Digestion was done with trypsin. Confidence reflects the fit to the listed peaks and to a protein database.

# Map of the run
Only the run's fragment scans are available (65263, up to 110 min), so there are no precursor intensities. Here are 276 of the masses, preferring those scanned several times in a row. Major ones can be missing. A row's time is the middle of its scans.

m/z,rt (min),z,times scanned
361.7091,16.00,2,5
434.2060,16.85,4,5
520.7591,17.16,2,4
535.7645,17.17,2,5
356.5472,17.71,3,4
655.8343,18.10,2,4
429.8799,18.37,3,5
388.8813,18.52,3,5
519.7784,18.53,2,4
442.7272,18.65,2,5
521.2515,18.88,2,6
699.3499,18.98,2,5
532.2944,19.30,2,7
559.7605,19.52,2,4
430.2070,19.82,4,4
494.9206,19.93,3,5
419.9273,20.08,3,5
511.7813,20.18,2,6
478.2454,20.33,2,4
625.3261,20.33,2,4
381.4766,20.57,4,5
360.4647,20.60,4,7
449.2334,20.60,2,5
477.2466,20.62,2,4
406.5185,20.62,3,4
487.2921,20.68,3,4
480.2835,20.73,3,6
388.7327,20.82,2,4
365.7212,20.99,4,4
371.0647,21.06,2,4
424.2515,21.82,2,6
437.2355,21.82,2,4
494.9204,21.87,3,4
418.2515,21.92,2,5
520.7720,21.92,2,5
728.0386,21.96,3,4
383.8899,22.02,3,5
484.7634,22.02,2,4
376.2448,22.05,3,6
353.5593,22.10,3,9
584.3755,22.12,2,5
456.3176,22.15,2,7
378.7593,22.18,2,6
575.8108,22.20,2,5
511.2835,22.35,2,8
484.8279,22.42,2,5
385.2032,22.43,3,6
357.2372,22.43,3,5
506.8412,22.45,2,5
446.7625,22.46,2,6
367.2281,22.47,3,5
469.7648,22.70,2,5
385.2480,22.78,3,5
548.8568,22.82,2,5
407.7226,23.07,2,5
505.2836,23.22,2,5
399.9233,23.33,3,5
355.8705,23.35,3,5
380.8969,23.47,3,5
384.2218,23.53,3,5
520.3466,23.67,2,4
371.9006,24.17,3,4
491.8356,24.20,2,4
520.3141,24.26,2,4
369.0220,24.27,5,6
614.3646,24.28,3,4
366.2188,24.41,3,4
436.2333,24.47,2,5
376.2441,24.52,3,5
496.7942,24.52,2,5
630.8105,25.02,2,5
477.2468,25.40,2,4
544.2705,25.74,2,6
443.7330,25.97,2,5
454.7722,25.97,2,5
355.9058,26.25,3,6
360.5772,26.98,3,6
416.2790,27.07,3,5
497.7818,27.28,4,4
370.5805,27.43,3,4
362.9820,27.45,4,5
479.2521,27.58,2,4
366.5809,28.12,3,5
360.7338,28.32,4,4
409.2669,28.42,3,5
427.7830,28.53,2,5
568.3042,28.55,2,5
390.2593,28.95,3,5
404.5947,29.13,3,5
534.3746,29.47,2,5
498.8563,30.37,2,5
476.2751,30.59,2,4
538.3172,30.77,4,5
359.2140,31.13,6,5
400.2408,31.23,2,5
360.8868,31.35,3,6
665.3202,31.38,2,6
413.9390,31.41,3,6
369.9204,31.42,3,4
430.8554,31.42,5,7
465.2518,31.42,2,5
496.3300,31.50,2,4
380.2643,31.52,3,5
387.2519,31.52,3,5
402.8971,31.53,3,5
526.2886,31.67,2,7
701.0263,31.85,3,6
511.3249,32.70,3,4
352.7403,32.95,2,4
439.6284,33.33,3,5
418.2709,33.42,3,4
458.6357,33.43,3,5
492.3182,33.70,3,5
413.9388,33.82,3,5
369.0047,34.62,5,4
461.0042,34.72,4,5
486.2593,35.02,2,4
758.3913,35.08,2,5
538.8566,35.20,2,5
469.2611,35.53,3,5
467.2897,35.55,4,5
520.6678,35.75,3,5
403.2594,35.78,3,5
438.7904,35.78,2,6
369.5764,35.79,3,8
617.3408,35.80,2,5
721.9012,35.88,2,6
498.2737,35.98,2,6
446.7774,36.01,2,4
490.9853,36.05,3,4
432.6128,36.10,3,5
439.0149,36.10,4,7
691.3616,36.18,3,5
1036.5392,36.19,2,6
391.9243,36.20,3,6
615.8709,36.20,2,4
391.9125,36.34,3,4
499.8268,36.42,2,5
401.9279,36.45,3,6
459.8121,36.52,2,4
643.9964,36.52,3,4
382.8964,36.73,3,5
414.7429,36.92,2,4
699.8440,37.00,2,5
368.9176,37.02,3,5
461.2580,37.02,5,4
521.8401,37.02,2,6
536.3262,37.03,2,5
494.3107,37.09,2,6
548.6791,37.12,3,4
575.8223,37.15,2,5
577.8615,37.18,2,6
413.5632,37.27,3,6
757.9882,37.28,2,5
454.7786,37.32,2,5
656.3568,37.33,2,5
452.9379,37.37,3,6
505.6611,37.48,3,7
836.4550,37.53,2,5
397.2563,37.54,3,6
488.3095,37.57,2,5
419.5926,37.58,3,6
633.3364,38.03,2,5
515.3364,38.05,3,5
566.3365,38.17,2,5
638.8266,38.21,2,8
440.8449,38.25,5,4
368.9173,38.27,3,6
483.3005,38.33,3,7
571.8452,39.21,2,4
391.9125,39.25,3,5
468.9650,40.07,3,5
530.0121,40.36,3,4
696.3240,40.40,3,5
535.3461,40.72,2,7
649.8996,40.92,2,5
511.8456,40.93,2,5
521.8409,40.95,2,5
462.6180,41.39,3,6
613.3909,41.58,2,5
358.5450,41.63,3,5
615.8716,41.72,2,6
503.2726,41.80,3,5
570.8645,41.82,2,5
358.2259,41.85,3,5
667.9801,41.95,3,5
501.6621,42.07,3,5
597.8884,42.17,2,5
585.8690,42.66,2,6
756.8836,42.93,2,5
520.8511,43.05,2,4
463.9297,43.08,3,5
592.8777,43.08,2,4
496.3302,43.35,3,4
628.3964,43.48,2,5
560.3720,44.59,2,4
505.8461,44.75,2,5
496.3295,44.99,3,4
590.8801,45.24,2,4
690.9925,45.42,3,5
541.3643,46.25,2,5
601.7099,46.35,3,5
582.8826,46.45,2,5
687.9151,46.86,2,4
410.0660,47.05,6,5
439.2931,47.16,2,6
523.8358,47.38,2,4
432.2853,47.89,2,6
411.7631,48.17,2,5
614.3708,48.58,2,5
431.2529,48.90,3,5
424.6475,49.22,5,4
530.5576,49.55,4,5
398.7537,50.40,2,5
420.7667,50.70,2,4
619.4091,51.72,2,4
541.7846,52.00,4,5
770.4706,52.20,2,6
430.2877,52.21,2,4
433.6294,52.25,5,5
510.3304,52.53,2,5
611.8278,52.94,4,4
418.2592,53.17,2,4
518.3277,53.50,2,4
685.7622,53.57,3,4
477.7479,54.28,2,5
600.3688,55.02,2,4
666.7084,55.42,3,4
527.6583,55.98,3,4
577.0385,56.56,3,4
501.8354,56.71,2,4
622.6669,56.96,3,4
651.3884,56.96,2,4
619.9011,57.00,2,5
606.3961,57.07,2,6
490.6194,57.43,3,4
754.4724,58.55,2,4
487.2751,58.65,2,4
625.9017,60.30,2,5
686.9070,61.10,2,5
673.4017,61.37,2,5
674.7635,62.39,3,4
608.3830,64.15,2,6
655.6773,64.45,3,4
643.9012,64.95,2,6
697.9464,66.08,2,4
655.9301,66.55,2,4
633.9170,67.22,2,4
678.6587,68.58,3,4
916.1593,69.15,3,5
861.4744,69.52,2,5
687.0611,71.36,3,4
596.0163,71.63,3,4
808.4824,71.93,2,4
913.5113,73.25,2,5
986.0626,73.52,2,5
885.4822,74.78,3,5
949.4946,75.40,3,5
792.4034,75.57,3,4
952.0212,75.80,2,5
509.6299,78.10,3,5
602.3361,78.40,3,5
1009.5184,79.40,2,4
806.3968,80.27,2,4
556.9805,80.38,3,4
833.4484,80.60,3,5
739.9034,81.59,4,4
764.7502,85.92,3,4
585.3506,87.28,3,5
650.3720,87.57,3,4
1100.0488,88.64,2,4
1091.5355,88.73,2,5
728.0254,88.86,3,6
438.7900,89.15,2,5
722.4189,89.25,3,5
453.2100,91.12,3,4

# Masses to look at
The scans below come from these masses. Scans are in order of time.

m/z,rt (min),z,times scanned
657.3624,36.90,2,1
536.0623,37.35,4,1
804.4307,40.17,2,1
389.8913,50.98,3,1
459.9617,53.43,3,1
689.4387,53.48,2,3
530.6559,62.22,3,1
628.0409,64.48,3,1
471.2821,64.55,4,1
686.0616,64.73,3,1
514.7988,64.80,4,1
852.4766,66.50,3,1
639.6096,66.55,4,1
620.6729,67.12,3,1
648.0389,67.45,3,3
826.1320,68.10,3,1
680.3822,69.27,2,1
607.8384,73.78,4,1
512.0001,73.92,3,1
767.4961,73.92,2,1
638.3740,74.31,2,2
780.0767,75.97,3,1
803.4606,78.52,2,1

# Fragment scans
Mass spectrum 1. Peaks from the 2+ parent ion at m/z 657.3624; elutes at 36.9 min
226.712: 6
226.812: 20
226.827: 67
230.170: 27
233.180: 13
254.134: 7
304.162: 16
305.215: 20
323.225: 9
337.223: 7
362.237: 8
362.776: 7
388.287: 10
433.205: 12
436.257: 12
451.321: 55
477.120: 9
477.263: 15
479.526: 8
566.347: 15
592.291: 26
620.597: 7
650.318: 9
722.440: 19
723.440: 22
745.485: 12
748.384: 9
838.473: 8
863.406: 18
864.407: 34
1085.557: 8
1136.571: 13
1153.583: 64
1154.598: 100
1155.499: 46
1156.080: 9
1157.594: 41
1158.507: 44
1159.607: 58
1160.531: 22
Annotated peaks: tag ion = 305.215; b1 = 362.237; y1 = 451.321; b2 = 477.263; y2 = 566.347; b3 = 592.291; y4 = 722.440; b5 = 748.384; b6 = 863.406
Ranking:
1. (tmtpro)-GDDGVDK(tmtpro), probability 98%

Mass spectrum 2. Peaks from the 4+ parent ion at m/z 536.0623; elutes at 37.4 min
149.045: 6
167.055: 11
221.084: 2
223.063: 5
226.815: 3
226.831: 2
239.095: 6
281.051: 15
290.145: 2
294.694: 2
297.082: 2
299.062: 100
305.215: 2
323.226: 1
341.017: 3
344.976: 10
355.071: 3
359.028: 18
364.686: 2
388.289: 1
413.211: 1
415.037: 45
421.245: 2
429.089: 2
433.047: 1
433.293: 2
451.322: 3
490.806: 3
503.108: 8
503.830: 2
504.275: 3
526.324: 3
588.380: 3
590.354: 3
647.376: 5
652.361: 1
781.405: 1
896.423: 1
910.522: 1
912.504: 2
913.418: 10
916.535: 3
Annotated peaks: y2(2+) = 294.694; tag ion = 305.215; b2(2+) = 433.293; y1 = 451.322; y2 = 588.380; b5(2+) = 590.354; b6(2+) = 647.376
Ranking:
1. (tmtpro)-QK(tmtpro)NAENPYHK(tmtpro), probability 90%

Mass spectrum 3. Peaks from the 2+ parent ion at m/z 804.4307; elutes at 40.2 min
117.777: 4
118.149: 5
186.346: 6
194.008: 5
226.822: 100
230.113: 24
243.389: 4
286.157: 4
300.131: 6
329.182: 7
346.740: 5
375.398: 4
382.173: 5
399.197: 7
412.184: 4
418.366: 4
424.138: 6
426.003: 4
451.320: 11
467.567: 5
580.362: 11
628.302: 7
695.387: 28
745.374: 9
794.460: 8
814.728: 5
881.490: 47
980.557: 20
Annotated peaks: b2 = 230.113; int. NNA = 300.131; b3 = 329.182; int. VNNA = 399.197; y1 = 451.320; y2 = 580.362; b6 = 628.302; y3 = 695.387; y4 = 794.460; y5 = 881.490; y6 = 980.557
Ranking:
1. TQVNNAVSVDEK(tmtpro), probability 99%

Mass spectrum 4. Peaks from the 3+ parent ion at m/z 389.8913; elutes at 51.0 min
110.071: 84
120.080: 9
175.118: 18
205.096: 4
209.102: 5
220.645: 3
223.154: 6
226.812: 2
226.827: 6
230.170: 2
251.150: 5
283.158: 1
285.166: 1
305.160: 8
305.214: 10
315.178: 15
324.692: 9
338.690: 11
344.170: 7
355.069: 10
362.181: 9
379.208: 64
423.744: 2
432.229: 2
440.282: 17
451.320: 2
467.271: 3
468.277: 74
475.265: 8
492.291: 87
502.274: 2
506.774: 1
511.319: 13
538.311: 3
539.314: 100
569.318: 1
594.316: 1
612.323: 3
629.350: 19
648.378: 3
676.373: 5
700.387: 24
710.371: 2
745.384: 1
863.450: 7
Annotated peaks: imm(H) = 110.071; imm(F) = 120.080; y1 = 175.118; int. GF = 205.096; int. AH = 209.102; int. HL-28 = 223.154; int. HL = 251.150; y2-17 = 305.160; tag ion = 305.214; y5(2+) = 315.178; b3(2+) = 338.690; y3-17 = 362.181; y3 = 379.208; b5(2+) = 423.744; a1 = 440.282; b1 = 468.277; y4-17 = 475.265; y4 = 492.291; a2 = 511.319; b2 = 539.314; y5-17 = 612.323; y5 = 629.350; a3 = 648.378; b3 = 676.373; y6 = 700.387
Ranking:
1. (tmtpro)-YAHLGFR, probability 99%

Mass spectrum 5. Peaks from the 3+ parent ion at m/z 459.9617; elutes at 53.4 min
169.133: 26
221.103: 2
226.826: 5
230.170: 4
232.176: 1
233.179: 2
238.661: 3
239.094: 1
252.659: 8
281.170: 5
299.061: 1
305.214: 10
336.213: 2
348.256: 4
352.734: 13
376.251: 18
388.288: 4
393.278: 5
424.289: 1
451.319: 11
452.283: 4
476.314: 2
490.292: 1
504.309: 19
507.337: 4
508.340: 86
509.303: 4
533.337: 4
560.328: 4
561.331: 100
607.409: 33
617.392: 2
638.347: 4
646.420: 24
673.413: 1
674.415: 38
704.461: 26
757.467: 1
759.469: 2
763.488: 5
Annotated peaks: tag ion = 305.214; a1 = 348.256; y4(2+) = 352.734; b1 = 376.251; y1 = 451.319; a2 = 476.314; b2 = 504.309; y2 = 508.340; a3 = 533.337; b3 = 561.331; y3 = 607.409; a4 = 646.420; b4 = 674.415; y4 = 704.461
Ranking:
1. (tmtpro)-AQGLPVGK(tmtpro), probability 99%

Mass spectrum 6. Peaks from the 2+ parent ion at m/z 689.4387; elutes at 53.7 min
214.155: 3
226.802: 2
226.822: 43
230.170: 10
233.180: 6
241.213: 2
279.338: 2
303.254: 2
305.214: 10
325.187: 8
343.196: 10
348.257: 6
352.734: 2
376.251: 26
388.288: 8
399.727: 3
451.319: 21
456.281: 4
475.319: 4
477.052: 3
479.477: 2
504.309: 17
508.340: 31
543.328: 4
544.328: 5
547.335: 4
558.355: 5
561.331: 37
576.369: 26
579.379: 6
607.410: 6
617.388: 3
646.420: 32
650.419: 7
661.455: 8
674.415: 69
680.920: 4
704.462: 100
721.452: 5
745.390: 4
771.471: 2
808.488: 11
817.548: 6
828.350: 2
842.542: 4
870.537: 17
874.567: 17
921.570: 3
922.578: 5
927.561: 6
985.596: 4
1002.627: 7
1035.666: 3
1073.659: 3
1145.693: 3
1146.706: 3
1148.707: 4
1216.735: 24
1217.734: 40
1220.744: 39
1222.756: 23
Same neutral mass as scan 5, in a different charge state and at about the same time. The peaks in common include scan 5's b2, b3, b4, y1, y2, y3, y4 and y4(2+).
Annotated peaks: tag ion = 305.214; a1 = 348.257; y4(2+) = 352.734; b1 = 376.251; y1 = 451.319; b2 = 504.309; y2 = 508.340; b3 = 561.331; y3 = 607.410; a4 = 646.420; b4 = 674.415; precursor-17(2+) = 680.920; y4 = 704.462; b5 = 771.471; y5 = 817.548; a6 = 842.542; b6 = 870.537; y6 = 874.567; b7 = 927.561; y7-17 = 985.596; y7 = 1002.627
Ranking:
1. (tmtpro)-AQGLPVGK(tmtpro), probability 99%

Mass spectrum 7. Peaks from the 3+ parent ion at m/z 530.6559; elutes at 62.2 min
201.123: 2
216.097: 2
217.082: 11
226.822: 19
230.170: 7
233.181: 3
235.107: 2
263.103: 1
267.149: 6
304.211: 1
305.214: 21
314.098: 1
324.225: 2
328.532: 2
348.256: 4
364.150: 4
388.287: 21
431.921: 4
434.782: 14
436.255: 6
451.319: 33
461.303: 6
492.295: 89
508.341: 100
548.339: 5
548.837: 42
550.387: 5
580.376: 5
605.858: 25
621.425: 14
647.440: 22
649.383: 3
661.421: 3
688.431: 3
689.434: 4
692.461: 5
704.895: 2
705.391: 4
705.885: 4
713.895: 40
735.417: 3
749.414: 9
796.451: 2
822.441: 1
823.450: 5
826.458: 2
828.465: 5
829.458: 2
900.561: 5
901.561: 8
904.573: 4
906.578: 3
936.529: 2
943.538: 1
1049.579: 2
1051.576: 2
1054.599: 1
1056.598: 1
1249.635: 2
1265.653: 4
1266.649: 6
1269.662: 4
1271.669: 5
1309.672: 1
Annotated peaks: b2 = 217.082; tag ion = 305.214; y3(2+) = 324.225; b3 = 364.150; y1 = 451.319; y2 = 550.387; y3 = 647.440
Ranking:
1. TDFFK(tmtpro)PVK(tmtpro), probability 40%

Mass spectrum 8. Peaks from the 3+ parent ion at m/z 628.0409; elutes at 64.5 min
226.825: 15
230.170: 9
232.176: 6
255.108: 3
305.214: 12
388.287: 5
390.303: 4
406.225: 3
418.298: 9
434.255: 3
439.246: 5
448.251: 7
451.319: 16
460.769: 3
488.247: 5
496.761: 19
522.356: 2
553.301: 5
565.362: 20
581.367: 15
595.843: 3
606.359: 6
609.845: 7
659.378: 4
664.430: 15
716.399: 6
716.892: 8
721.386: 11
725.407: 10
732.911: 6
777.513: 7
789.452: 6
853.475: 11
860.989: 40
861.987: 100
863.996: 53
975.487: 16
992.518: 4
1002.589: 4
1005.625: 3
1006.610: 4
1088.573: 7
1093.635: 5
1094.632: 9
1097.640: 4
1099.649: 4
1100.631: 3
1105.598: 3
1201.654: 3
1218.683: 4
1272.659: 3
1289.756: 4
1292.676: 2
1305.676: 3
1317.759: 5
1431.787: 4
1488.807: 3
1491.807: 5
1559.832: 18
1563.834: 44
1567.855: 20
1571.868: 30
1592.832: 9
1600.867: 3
Annotated peaks: tag ion = 305.214; a1 = 390.303; b1 = 418.298; b5(2+) = 439.246; y1 = 451.319; b6-17(2+) = 488.247; b6(2+) = 496.761; b7(2+) = 553.301; y2 = 565.362; y7(2+) = 581.367; b3 = 606.359; b8(2+) = 609.845; b9(2+) = 659.378; y3 = 664.430; b10(2+) = 716.399; b4 = 721.386; y10(2+) = 732.911; y4 = 777.513; b6-17 = 975.487; b6 = 992.518; y6 = 1005.625; b7-17 = 1088.573; b7 = 1105.598; b8-17 = 1201.654; b8 = 1218.683; a9 = 1289.756; b9 = 1317.759; b10 = 1431.787
Ranking:
1. (tmtpro)-LGMDRDIIVNK(tmtpro), probability 99%

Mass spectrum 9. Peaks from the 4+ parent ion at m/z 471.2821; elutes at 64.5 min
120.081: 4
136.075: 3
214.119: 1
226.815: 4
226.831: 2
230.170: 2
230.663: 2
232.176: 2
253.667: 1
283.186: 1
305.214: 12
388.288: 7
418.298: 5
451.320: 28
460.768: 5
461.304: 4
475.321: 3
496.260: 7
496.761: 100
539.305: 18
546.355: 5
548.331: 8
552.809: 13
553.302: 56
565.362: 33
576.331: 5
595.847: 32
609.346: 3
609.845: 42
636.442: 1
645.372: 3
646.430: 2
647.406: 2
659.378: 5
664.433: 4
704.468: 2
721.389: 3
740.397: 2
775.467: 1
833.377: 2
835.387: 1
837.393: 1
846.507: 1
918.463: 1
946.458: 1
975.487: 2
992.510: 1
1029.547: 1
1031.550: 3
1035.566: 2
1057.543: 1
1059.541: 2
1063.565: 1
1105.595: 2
Same neutral mass as scan 8, at another charge and at about the same time. The peaks in common include that scan's b6(2+), b7, b7(2+), b8(2+), b9(2+), y1, y2 and y3.
Annotated peaks: int. VN = 214.119; y2(2+) = 283.186; tag ion = 305.214; b1 = 418.298; y1 = 451.320; b2 = 475.321; b6(2+) = 496.761; y2-17 = 548.331; b7(2+) = 553.302; y2 = 565.362; b8(2+) = 609.845; y3-17 = 647.406; b9(2+) = 659.378; y3 = 664.433; b4 = 721.389; b6-17 = 975.487; b6 = 992.510; b7 = 1105.595
Ranking:
1. (tmtpro)-LGMDRDIIVNK(tmtpro), probability 99%

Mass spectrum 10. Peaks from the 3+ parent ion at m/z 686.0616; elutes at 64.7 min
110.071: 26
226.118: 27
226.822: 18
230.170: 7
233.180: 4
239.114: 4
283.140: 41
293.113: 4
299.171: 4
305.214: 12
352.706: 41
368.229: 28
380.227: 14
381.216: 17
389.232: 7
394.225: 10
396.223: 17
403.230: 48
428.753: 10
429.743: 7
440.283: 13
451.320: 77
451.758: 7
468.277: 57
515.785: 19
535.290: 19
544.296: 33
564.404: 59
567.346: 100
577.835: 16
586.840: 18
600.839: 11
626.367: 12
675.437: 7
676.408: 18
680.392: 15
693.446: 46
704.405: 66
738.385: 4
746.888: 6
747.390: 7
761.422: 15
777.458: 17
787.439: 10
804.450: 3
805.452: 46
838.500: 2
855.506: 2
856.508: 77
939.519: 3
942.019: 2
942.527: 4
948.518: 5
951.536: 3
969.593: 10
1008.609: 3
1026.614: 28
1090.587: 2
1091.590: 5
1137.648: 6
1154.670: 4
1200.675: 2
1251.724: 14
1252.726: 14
Annotated peaks: imm(H) = 110.071; int. PQ = 226.118; int. HT = 239.114; int. PQG = 283.140; int. YE = 293.113; int. QGI = 299.171; tag ion = 305.214; b3(2+) = 352.706; b4-18(2+) = 394.225; int. PQGI = 396.223; b4(2+) = 403.230; y4(2+) = 428.753; a1 = 440.283; y1 = 451.320; b5(2+) = 451.758; b1 = 468.277; b6(2+) = 515.785; b7-18(2+) = 535.290; b7(2+) = 544.296; y2 = 564.404; b2 = 567.346; y7(2+) = 577.835; b8(2+) = 600.839; y8(2+) = 626.367; y3-18 = 675.437; a3 = 676.408; precursor-17(3+) = 680.392; y3 = 693.446; b3 = 704.405; b10(2+) = 746.888; b10(2+) 13C = 747.390; a4 = 777.458; b4-18 = 787.439; b4 = 805.452; y4-18 = 838.500; y4 = 856.508; y5 = 969.593; y6-18 = 1008.609; y6 = 1026.614; y7-17 = 1137.648; y7 = 1154.670; b8 = 1200.675; y8 = 1251.724; y8 13C = 1252.726
Ranking:
1. (tmtpro)-YVHTPQGIYELK(tmtpro), probability 99%

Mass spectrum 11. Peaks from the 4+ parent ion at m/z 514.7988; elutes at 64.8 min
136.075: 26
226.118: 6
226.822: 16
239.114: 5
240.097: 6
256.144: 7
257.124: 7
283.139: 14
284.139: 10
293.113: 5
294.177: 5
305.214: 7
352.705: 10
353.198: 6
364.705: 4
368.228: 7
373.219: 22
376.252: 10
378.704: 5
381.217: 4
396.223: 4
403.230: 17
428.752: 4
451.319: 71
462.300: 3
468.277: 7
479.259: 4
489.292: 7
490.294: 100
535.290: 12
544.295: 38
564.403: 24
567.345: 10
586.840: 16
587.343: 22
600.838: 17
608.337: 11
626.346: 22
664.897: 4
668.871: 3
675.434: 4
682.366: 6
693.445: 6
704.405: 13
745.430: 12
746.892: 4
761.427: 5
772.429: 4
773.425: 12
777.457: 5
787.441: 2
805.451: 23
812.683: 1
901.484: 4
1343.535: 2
Same neutral mass as scan 10, at another charge and at about the same time. Recurring here: that scan's b4, b4(2+), b7(2+), b8(2+), b10(2+), y1, y2 and y3.
Annotated peaks: imm(Y) = 136.075; int. PQ = 226.118; int. HT = 239.114; int. PQG = 283.139; int. YE = 293.113; tag ion = 305.214; b3(2+) = 352.705; int. PQGI = 396.223; b4(2+) = 403.230; y1 = 451.319; b1 = 468.277; b7-18(2+) = 535.290; b7(2+) = 544.295; y2 = 564.403; b2 = 567.345; b8(2+) = 600.838; y3-18 = 675.434; b9(2+) = 682.366; y3 = 693.445; b3 = 704.405; b10(2+) = 746.892; a4 = 777.457; b4-18 = 787.441; b4 = 805.451
Ranking:
1. (tmtpro)-YVHTPQGIYELK(tmtpro), probability 99%

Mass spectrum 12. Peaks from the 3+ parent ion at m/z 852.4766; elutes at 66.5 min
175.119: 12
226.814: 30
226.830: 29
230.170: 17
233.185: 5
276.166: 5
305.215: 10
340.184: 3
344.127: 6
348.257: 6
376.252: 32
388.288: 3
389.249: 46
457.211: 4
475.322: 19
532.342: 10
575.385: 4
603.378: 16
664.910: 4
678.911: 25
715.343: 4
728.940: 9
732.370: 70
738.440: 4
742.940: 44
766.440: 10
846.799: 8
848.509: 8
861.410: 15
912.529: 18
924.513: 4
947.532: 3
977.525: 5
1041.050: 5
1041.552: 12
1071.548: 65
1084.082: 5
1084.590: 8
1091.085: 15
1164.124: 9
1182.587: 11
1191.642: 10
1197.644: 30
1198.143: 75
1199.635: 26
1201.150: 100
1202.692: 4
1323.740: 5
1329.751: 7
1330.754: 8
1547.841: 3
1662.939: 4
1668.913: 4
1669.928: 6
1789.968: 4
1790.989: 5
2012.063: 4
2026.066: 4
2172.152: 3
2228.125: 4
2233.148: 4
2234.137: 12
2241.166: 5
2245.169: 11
Annotated peaks: y1 = 175.119; y2 = 276.166; tag ion = 305.215; int. PLE = 340.184; int. PMD = 344.127; a1 = 348.257; b1 = 376.252; y3 = 389.249; int. PMDI = 457.211; b2 = 475.322; b3 = 532.342; a4 = 575.385; b4 = 603.378; b8(2+) = 678.911; y6-17 = 715.343; y6 = 732.370; b9(2+) = 742.940; b5 = 766.440; precursor-17(3+) = 846.799; y7 = 861.410; b12(2+) = 912.529; b7 = 924.513; y16(2+) = 1041.050; y16(2+) 13C = 1041.552; y9 = 1071.548; b15(2+) = 1084.082; b15(2+) 13C = 1084.590; y10-17 = 1182.587; y13 = 1789.968
Ranking:
1. (tmtpro)-AVGAYSAK(tmtpro)QPLEPMDITR, probability 99%

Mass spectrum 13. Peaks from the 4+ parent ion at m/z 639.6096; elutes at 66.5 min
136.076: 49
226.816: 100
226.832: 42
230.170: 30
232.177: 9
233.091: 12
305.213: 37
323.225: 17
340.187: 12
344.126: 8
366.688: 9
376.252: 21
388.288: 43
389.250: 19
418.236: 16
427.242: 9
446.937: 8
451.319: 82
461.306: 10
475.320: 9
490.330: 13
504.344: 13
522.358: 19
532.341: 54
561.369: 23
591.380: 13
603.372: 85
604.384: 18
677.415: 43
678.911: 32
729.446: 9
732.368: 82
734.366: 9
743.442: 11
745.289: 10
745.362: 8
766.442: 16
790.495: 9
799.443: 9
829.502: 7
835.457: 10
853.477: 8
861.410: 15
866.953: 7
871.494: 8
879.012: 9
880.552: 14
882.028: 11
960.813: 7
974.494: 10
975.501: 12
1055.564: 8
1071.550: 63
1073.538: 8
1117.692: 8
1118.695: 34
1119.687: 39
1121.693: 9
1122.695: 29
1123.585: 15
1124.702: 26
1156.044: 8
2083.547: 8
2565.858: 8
The same neutral mass as scan 12, in a different charge state and at about the same time. The peaks in common include scan 12's b3, b4, b5, b8(2+), y3, y6, y7 and y9.
Annotated peaks: imm(Y) = 136.076; tag ion = 305.213; int. PLE = 340.187; int. PMD = 344.126; y6(2+) = 366.688; b1 = 376.252; y3 = 389.250; b2 = 475.320; a3 = 504.344; b3 = 532.341; int. SAK(tmtpro) = 591.380; b4 = 603.372; b8(2+) = 678.911; y6 = 732.368; b5 = 766.442; b6-18 = 835.457; b6 = 853.477; y7 = 861.410; y8 = 974.494; y8 13C = 975.501; y9 = 1071.550
Ranking:
1. (tmtpro)-AVGAYSAK(tmtpro)QPLEPMDITR, probability 99%

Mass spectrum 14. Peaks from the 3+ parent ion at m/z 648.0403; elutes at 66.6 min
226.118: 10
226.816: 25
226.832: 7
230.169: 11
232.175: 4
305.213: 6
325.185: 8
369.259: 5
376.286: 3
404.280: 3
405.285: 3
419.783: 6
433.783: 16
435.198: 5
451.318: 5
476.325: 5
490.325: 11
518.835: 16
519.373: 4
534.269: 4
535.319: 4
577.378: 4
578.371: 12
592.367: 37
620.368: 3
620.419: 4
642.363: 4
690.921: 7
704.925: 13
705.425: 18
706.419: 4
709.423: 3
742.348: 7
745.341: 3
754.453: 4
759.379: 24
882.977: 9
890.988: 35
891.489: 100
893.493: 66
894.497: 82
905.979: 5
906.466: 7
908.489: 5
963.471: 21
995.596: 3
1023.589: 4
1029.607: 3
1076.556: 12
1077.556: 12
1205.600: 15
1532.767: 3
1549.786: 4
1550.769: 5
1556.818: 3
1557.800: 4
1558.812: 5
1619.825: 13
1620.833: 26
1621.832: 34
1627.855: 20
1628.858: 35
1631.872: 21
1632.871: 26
Annotated peaks: tag ion = 305.213; int. PQV = 325.185; b1(2+) = 369.259; b2(2+) = 433.783; y3 = 435.198; b3(2+) = 490.325; b4(2+) = 518.835; y4 = 534.269; b5(2+) = 592.367; precursor-17(3+) = 642.363; b7(2+) = 704.925; b7(2+) 13C = 705.425; y6-17 = 742.348; b8(2+) = 754.453; y6 = 759.379; y8 = 963.471; y9 = 1076.556; y9 13C = 1077.556; y10 = 1205.600
Ranking:
1. (tmtpro)-K(tmtpro)EIGFPQVMER, probability 99%

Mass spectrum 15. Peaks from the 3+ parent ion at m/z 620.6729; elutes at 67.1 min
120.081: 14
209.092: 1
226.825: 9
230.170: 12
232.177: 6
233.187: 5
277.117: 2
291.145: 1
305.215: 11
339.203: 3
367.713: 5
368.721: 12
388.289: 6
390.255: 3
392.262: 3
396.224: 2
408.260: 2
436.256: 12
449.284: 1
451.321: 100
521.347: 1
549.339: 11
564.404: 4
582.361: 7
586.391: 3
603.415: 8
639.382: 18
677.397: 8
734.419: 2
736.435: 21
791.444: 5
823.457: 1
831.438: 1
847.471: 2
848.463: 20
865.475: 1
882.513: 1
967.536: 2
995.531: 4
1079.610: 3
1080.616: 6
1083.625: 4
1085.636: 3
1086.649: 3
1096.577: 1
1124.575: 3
Annotated peaks: imm(F) = 120.081; int. FE = 277.117; tag ion = 305.215; y4(2+) = 368.721; a1 = 408.260; b1 = 436.256; y1 = 451.321; a2 = 521.347; b2 = 549.339; y2 = 582.361; y3 = 639.382; b3 = 677.397; b4 = 734.419; y4 = 736.435; b5 = 791.444; b6-17 = 831.438; y5-18 = 847.471; b6 = 848.463; y5 = 865.475; a7 = 967.536; b7 = 995.531; a8 = 1096.577; b8 = 1124.575
Ranking:
1. (tmtpro)-MIQGGGFEPGMK(tmtpro), probability 99%

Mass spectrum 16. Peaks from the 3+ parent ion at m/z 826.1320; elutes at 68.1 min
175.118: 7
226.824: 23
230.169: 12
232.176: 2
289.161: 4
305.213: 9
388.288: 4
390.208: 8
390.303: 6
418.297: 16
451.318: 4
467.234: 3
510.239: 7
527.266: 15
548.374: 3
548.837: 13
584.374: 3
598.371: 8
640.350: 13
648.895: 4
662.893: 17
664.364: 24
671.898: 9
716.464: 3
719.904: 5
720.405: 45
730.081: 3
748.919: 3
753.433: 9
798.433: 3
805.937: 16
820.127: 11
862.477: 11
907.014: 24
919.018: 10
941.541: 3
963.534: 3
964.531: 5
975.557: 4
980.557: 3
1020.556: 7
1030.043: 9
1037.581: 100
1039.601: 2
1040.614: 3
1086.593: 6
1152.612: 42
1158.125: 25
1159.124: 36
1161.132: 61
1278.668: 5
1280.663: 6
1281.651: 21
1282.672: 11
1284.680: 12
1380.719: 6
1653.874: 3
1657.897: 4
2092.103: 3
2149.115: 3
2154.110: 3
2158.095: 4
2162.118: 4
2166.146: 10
Annotated peaks: y1 = 175.118; y2 = 289.161; tag ion = 305.213; y3 = 390.208; a1 = 390.303; b1 = 418.297; y4-17 = 510.239; y4 = 527.266; b4(2+) = 548.837; b5(2+) = 598.371; y5 = 640.350; b6(2+) = 662.893; b3 = 664.364; b7(2+) = 720.405; b8(2+) = 748.919; y6 = 753.433; b9(2+) = 805.937; precursor-18(3+) = 820.127; b10(2+) = 862.477; y13(2+) = 907.014; b11(2+) = 919.018; y8-17 = 963.534; y14(2+) = 964.531; b12(2+) = 975.557; y8 = 980.557; y9-17 = 1020.556; y15(2+) = 1030.043; y9 = 1037.581; y10 = 1152.612; y11 = 1281.651; y12 = 1380.719
Ranking:
1. (tmtpro)-LMDK(tmtpro)VEN(deam)GNIILHTNR, probability 99%

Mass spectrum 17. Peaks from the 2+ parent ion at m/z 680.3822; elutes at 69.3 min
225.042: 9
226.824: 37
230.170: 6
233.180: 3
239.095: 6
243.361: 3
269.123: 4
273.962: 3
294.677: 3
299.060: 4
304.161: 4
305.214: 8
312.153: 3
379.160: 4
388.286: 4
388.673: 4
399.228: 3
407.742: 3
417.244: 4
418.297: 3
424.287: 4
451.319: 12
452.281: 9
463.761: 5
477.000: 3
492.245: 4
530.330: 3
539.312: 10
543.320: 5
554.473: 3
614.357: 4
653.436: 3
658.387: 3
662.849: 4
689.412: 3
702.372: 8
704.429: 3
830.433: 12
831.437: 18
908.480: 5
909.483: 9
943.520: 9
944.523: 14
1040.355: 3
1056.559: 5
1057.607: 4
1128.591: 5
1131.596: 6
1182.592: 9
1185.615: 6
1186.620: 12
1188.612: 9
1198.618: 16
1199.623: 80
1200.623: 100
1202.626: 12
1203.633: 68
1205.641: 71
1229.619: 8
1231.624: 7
Annotated peaks: y2 = 304.161; tag ion = 305.214; y3 = 417.244; a1 = 424.287; b1 = 452.281; y4 = 530.330; b2 = 539.312; y5 = 658.387; b3 = 702.372; b4 = 830.433; y7 = 908.480; b5 = 943.520
Ranking:
1. (tmtpro)-FSYQLIER, probability 90%

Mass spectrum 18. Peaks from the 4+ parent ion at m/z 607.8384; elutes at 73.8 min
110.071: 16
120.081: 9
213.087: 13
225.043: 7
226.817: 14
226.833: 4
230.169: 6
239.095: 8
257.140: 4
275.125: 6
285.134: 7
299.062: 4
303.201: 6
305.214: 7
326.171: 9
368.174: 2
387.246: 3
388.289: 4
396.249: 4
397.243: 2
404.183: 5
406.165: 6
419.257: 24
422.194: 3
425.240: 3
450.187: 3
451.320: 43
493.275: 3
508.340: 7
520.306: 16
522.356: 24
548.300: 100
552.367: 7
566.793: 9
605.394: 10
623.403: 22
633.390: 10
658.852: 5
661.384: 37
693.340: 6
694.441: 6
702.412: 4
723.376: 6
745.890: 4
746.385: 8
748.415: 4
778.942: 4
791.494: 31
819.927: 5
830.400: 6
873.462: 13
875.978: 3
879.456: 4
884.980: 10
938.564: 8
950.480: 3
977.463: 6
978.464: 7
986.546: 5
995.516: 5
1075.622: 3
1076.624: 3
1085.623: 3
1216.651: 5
Annotated peaks: imm(H) = 110.071; imm(F) = 120.081; int. PD = 213.087; int. HF-28 = 257.140; int. HH = 275.125; int. HF = 285.134; y3-18(2+) = 303.201; tag ion = 305.214; int. LPD = 326.171; int. VMH = 368.174; y5-18(2+) = 387.246; y5(2+) = 396.249; int. MHH = 406.165; b1 = 419.257; int. HHF = 422.194; int. PDLV = 425.240; y1 = 451.320; a2 = 520.306; y2 = 522.356; b2 = 548.300; y3-18 = 605.394; y3 = 623.403; a3 = 633.390; b3 = 661.384; int. PDLVMH = 693.340; y4 = 694.441; b10(2+) = 745.890; y5 = 791.494; b5 = 873.462; y6 = 938.564; b6 = 986.546; y7 = 1075.622; y7 13C = 1076.624; b7 = 1085.623; b8 = 1216.651
Ranking:
1. (tmtpro)-NELPDLVMHHFPATAK(tmtpro), probability 99%

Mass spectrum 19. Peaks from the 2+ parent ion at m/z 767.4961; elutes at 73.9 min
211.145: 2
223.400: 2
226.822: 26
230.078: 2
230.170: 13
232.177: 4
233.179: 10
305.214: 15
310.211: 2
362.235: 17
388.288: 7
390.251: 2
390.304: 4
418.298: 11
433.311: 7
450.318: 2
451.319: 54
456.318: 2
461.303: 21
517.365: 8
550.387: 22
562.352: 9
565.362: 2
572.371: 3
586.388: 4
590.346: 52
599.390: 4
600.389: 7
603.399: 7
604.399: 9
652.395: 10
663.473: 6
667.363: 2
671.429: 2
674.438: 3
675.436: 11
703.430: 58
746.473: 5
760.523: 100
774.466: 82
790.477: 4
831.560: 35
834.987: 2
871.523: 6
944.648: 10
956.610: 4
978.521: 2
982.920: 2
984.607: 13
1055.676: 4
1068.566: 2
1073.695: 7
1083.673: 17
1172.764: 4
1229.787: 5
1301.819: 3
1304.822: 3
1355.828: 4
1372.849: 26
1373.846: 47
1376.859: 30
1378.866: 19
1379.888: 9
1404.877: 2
Annotated peaks: int. PL = 211.145; tag ion = 305.214; int. PLV = 310.211; b1 = 362.235; a2 = 433.311; y1 = 451.319; b2 = 461.303; y2 = 550.387; a3 = 562.352; b3 = 590.346; y3 = 663.473; a4 = 675.436; b4 = 703.430; a5 = 746.473; y4 = 760.523; b5 = 774.466; y5 = 831.560; b6 = 871.523; y6 = 944.648; a7 = 956.610; b7 = 984.607; y7-18 = 1055.676; y7 = 1073.695; b8 = 1083.673; y8 = 1172.764
Ranking:
1. (tmtpro)-GVEIAPLVK(tmtpro), probability 99%

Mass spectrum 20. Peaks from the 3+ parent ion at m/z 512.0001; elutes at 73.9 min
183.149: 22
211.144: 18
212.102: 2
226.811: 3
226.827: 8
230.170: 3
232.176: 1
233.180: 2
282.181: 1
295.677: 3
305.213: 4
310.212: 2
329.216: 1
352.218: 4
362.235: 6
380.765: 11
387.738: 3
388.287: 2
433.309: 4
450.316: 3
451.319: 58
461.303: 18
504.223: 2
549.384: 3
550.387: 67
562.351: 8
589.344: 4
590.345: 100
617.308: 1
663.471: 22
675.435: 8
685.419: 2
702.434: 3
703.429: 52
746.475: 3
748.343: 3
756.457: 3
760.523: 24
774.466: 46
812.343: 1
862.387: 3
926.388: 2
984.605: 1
Same neutral mass as scan 19, at another charge and at about the same time. The peaks in common include scan 19's b3, b4, b5, b7, y1, y2, y3 and y4.
Annotated peaks: int. PL-28 = 183.149; int. PL = 211.144; int. IAP = 282.181; tag ion = 305.213; int. PLV = 310.212; b1 = 362.235; y4(2+) = 380.765; a2 = 433.309; y1 = 451.319; b2 = 461.303; y2 = 550.387; a3 = 562.351; b3 = 590.345; y3 = 663.471; a4 = 675.435; b4-18 = 685.419; b4 = 703.429; a5 = 746.475; b5-18 = 756.457; y4 = 760.523; b5 = 774.466; b7 = 984.605
Ranking:
1. (tmtpro)-GVEIAPLVK(tmtpro), probability 99%

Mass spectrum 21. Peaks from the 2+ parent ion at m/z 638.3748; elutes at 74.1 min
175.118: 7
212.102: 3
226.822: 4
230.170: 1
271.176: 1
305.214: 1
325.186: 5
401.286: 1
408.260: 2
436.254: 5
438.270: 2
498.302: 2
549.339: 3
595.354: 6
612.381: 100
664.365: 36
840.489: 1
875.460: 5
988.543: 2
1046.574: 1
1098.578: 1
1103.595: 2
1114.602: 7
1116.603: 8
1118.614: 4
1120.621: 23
Annotated peaks: y1 = 175.118; int. PN = 212.102; y2-17 = 271.176; tag ion = 305.214; int. PNL = 325.186; y3 = 401.286; a1 = 408.260; b1 = 436.254; int. PNLL = 438.270; y4-17 = 498.302; b2 = 549.339; y5-17 = 595.354; y5 = 612.381; b3 = 664.365; y7 = 840.489; b5 = 875.460; b6 = 988.543
Ranking:
1. (tmtpro)-MLDPNLLR, probability 99%

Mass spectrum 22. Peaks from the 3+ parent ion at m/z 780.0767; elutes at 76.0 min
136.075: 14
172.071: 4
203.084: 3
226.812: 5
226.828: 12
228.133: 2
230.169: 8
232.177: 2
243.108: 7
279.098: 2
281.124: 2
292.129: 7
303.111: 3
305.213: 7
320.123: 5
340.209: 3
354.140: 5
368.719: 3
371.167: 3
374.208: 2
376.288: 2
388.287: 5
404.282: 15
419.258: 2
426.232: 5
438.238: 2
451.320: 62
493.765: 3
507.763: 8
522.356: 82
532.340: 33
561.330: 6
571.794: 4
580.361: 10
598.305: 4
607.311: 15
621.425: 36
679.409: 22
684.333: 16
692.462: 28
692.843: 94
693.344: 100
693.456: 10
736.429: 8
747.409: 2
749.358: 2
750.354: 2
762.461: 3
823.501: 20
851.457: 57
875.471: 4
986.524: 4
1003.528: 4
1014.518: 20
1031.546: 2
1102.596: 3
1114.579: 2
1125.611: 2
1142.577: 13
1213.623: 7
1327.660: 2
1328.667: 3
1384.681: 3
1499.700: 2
Annotated peaks: imm(Y) = 136.075; int. NG = 172.071; int. MA = 203.084; int. ANG = 243.108; int. DY = 279.098; int. YQ = 292.129; int. NGM = 303.111; tag ion = 305.213; int. FGD = 320.123; int. QANG = 371.167; a1 = 376.288; b1 = 404.282; y1 = 451.320; y2 = 522.356; b2 = 532.340; y3 = 621.425; b3 = 679.409; y4 = 692.462; b4 = 736.429; y5 = 823.501; b5 = 851.457; a6 = 986.524; b6 = 1014.518; a7 = 1114.579; y8 = 1125.611; b7 = 1142.577; b8 = 1213.623; b9 = 1327.660; b9 13C = 1328.667; b10 = 1384.681
Ranking:
1. (tmtpro)-VQFGDYQANGMMAVAK(tmtpro), probability 99%

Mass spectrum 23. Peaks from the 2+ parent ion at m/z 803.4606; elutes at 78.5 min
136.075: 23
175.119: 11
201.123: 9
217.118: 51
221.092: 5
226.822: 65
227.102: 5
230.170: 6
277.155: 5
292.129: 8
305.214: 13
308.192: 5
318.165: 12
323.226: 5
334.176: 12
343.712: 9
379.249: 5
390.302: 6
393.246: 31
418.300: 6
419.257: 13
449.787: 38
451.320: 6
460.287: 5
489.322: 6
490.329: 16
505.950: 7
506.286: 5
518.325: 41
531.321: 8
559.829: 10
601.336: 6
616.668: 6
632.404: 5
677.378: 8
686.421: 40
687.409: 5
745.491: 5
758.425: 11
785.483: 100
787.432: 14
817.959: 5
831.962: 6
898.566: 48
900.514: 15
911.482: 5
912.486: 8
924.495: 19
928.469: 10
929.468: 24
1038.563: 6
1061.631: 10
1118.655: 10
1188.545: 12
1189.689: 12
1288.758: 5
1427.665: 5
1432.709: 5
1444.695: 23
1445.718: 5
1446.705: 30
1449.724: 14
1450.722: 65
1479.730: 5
Annotated peaks: imm(Y) = 136.075; y2 = 217.118; int. YGA = 292.129; tag ion = 305.214; y3 = 318.165; int. IYG = 334.176; b1 = 419.257; a2 = 490.329; b2 = 518.325; int. PAVIYG = 601.336; b4 = 686.421; b5 = 785.483; b6 = 898.566; b7 = 1061.631; b8 = 1118.655; b9 = 1189.689; b10 = 1288.758
Ranking:
1. (tmtpro)-NVPAVIYGAVTPT, probability 99%

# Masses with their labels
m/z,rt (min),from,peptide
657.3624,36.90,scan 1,(tmtpro)-GDDGVDK(tmtpro)
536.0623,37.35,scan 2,(tmtpro)-QK(tmtpro)NAENPYHK(tmtpro)
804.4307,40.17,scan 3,TQVNNAVSVDEK(tmtpro)
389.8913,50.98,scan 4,(tmtpro)-YAHLGFR
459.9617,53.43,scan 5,(tmtpro)-AQGLPVGK(tmtpro)
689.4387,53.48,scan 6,(tmtpro)-AQGLPVGK(tmtpro)
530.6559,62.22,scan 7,TDFFK(tmtpro)PVK(tmtpro) (only a guess)
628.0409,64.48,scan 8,(tmtpro)-LGMDRDIIVNK(tmtpro)
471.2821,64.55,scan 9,(tmtpro)-LGMDRDIIVNK(tmtpro)
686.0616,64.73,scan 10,(tmtpro)-YVHTPQGIYELK(tmtpro)
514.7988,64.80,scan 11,(tmtpro)-YVHTPQGIYELK(tmtpro)
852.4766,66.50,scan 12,(tmtpro)-AVGAYSAK(tmtpro)QPLEPMDITR
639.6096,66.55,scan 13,(tmtpro)-AVGAYSAK(tmtpro)QPLEPMDITR
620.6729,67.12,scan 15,(tmtpro)-MIQGGGFEPGMK(tmtpro)
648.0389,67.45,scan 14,(tmtpro)-K(tmtpro)EIGFPQVMER
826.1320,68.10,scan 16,(tmtpro)-LMDK(tmtpro)VEN(deam)GNIILHTNR
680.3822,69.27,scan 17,(tmtpro)-FSYQLIER
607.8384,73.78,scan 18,(tmtpro)-NELPDLVMHHFPATAK(tmtpro)
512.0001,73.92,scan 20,(tmtpro)-GVEIAPLVK(tmtpro)
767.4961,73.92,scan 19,(tmtpro)-GVEIAPLVK(tmtpro)
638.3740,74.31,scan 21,(tmtpro)-MLDPNLLR
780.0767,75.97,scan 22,(tmtpro)-VQFGDYQANGMMAVAK(tmtpro)
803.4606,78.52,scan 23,(tmtpro)-NVPAVIYGAVTPT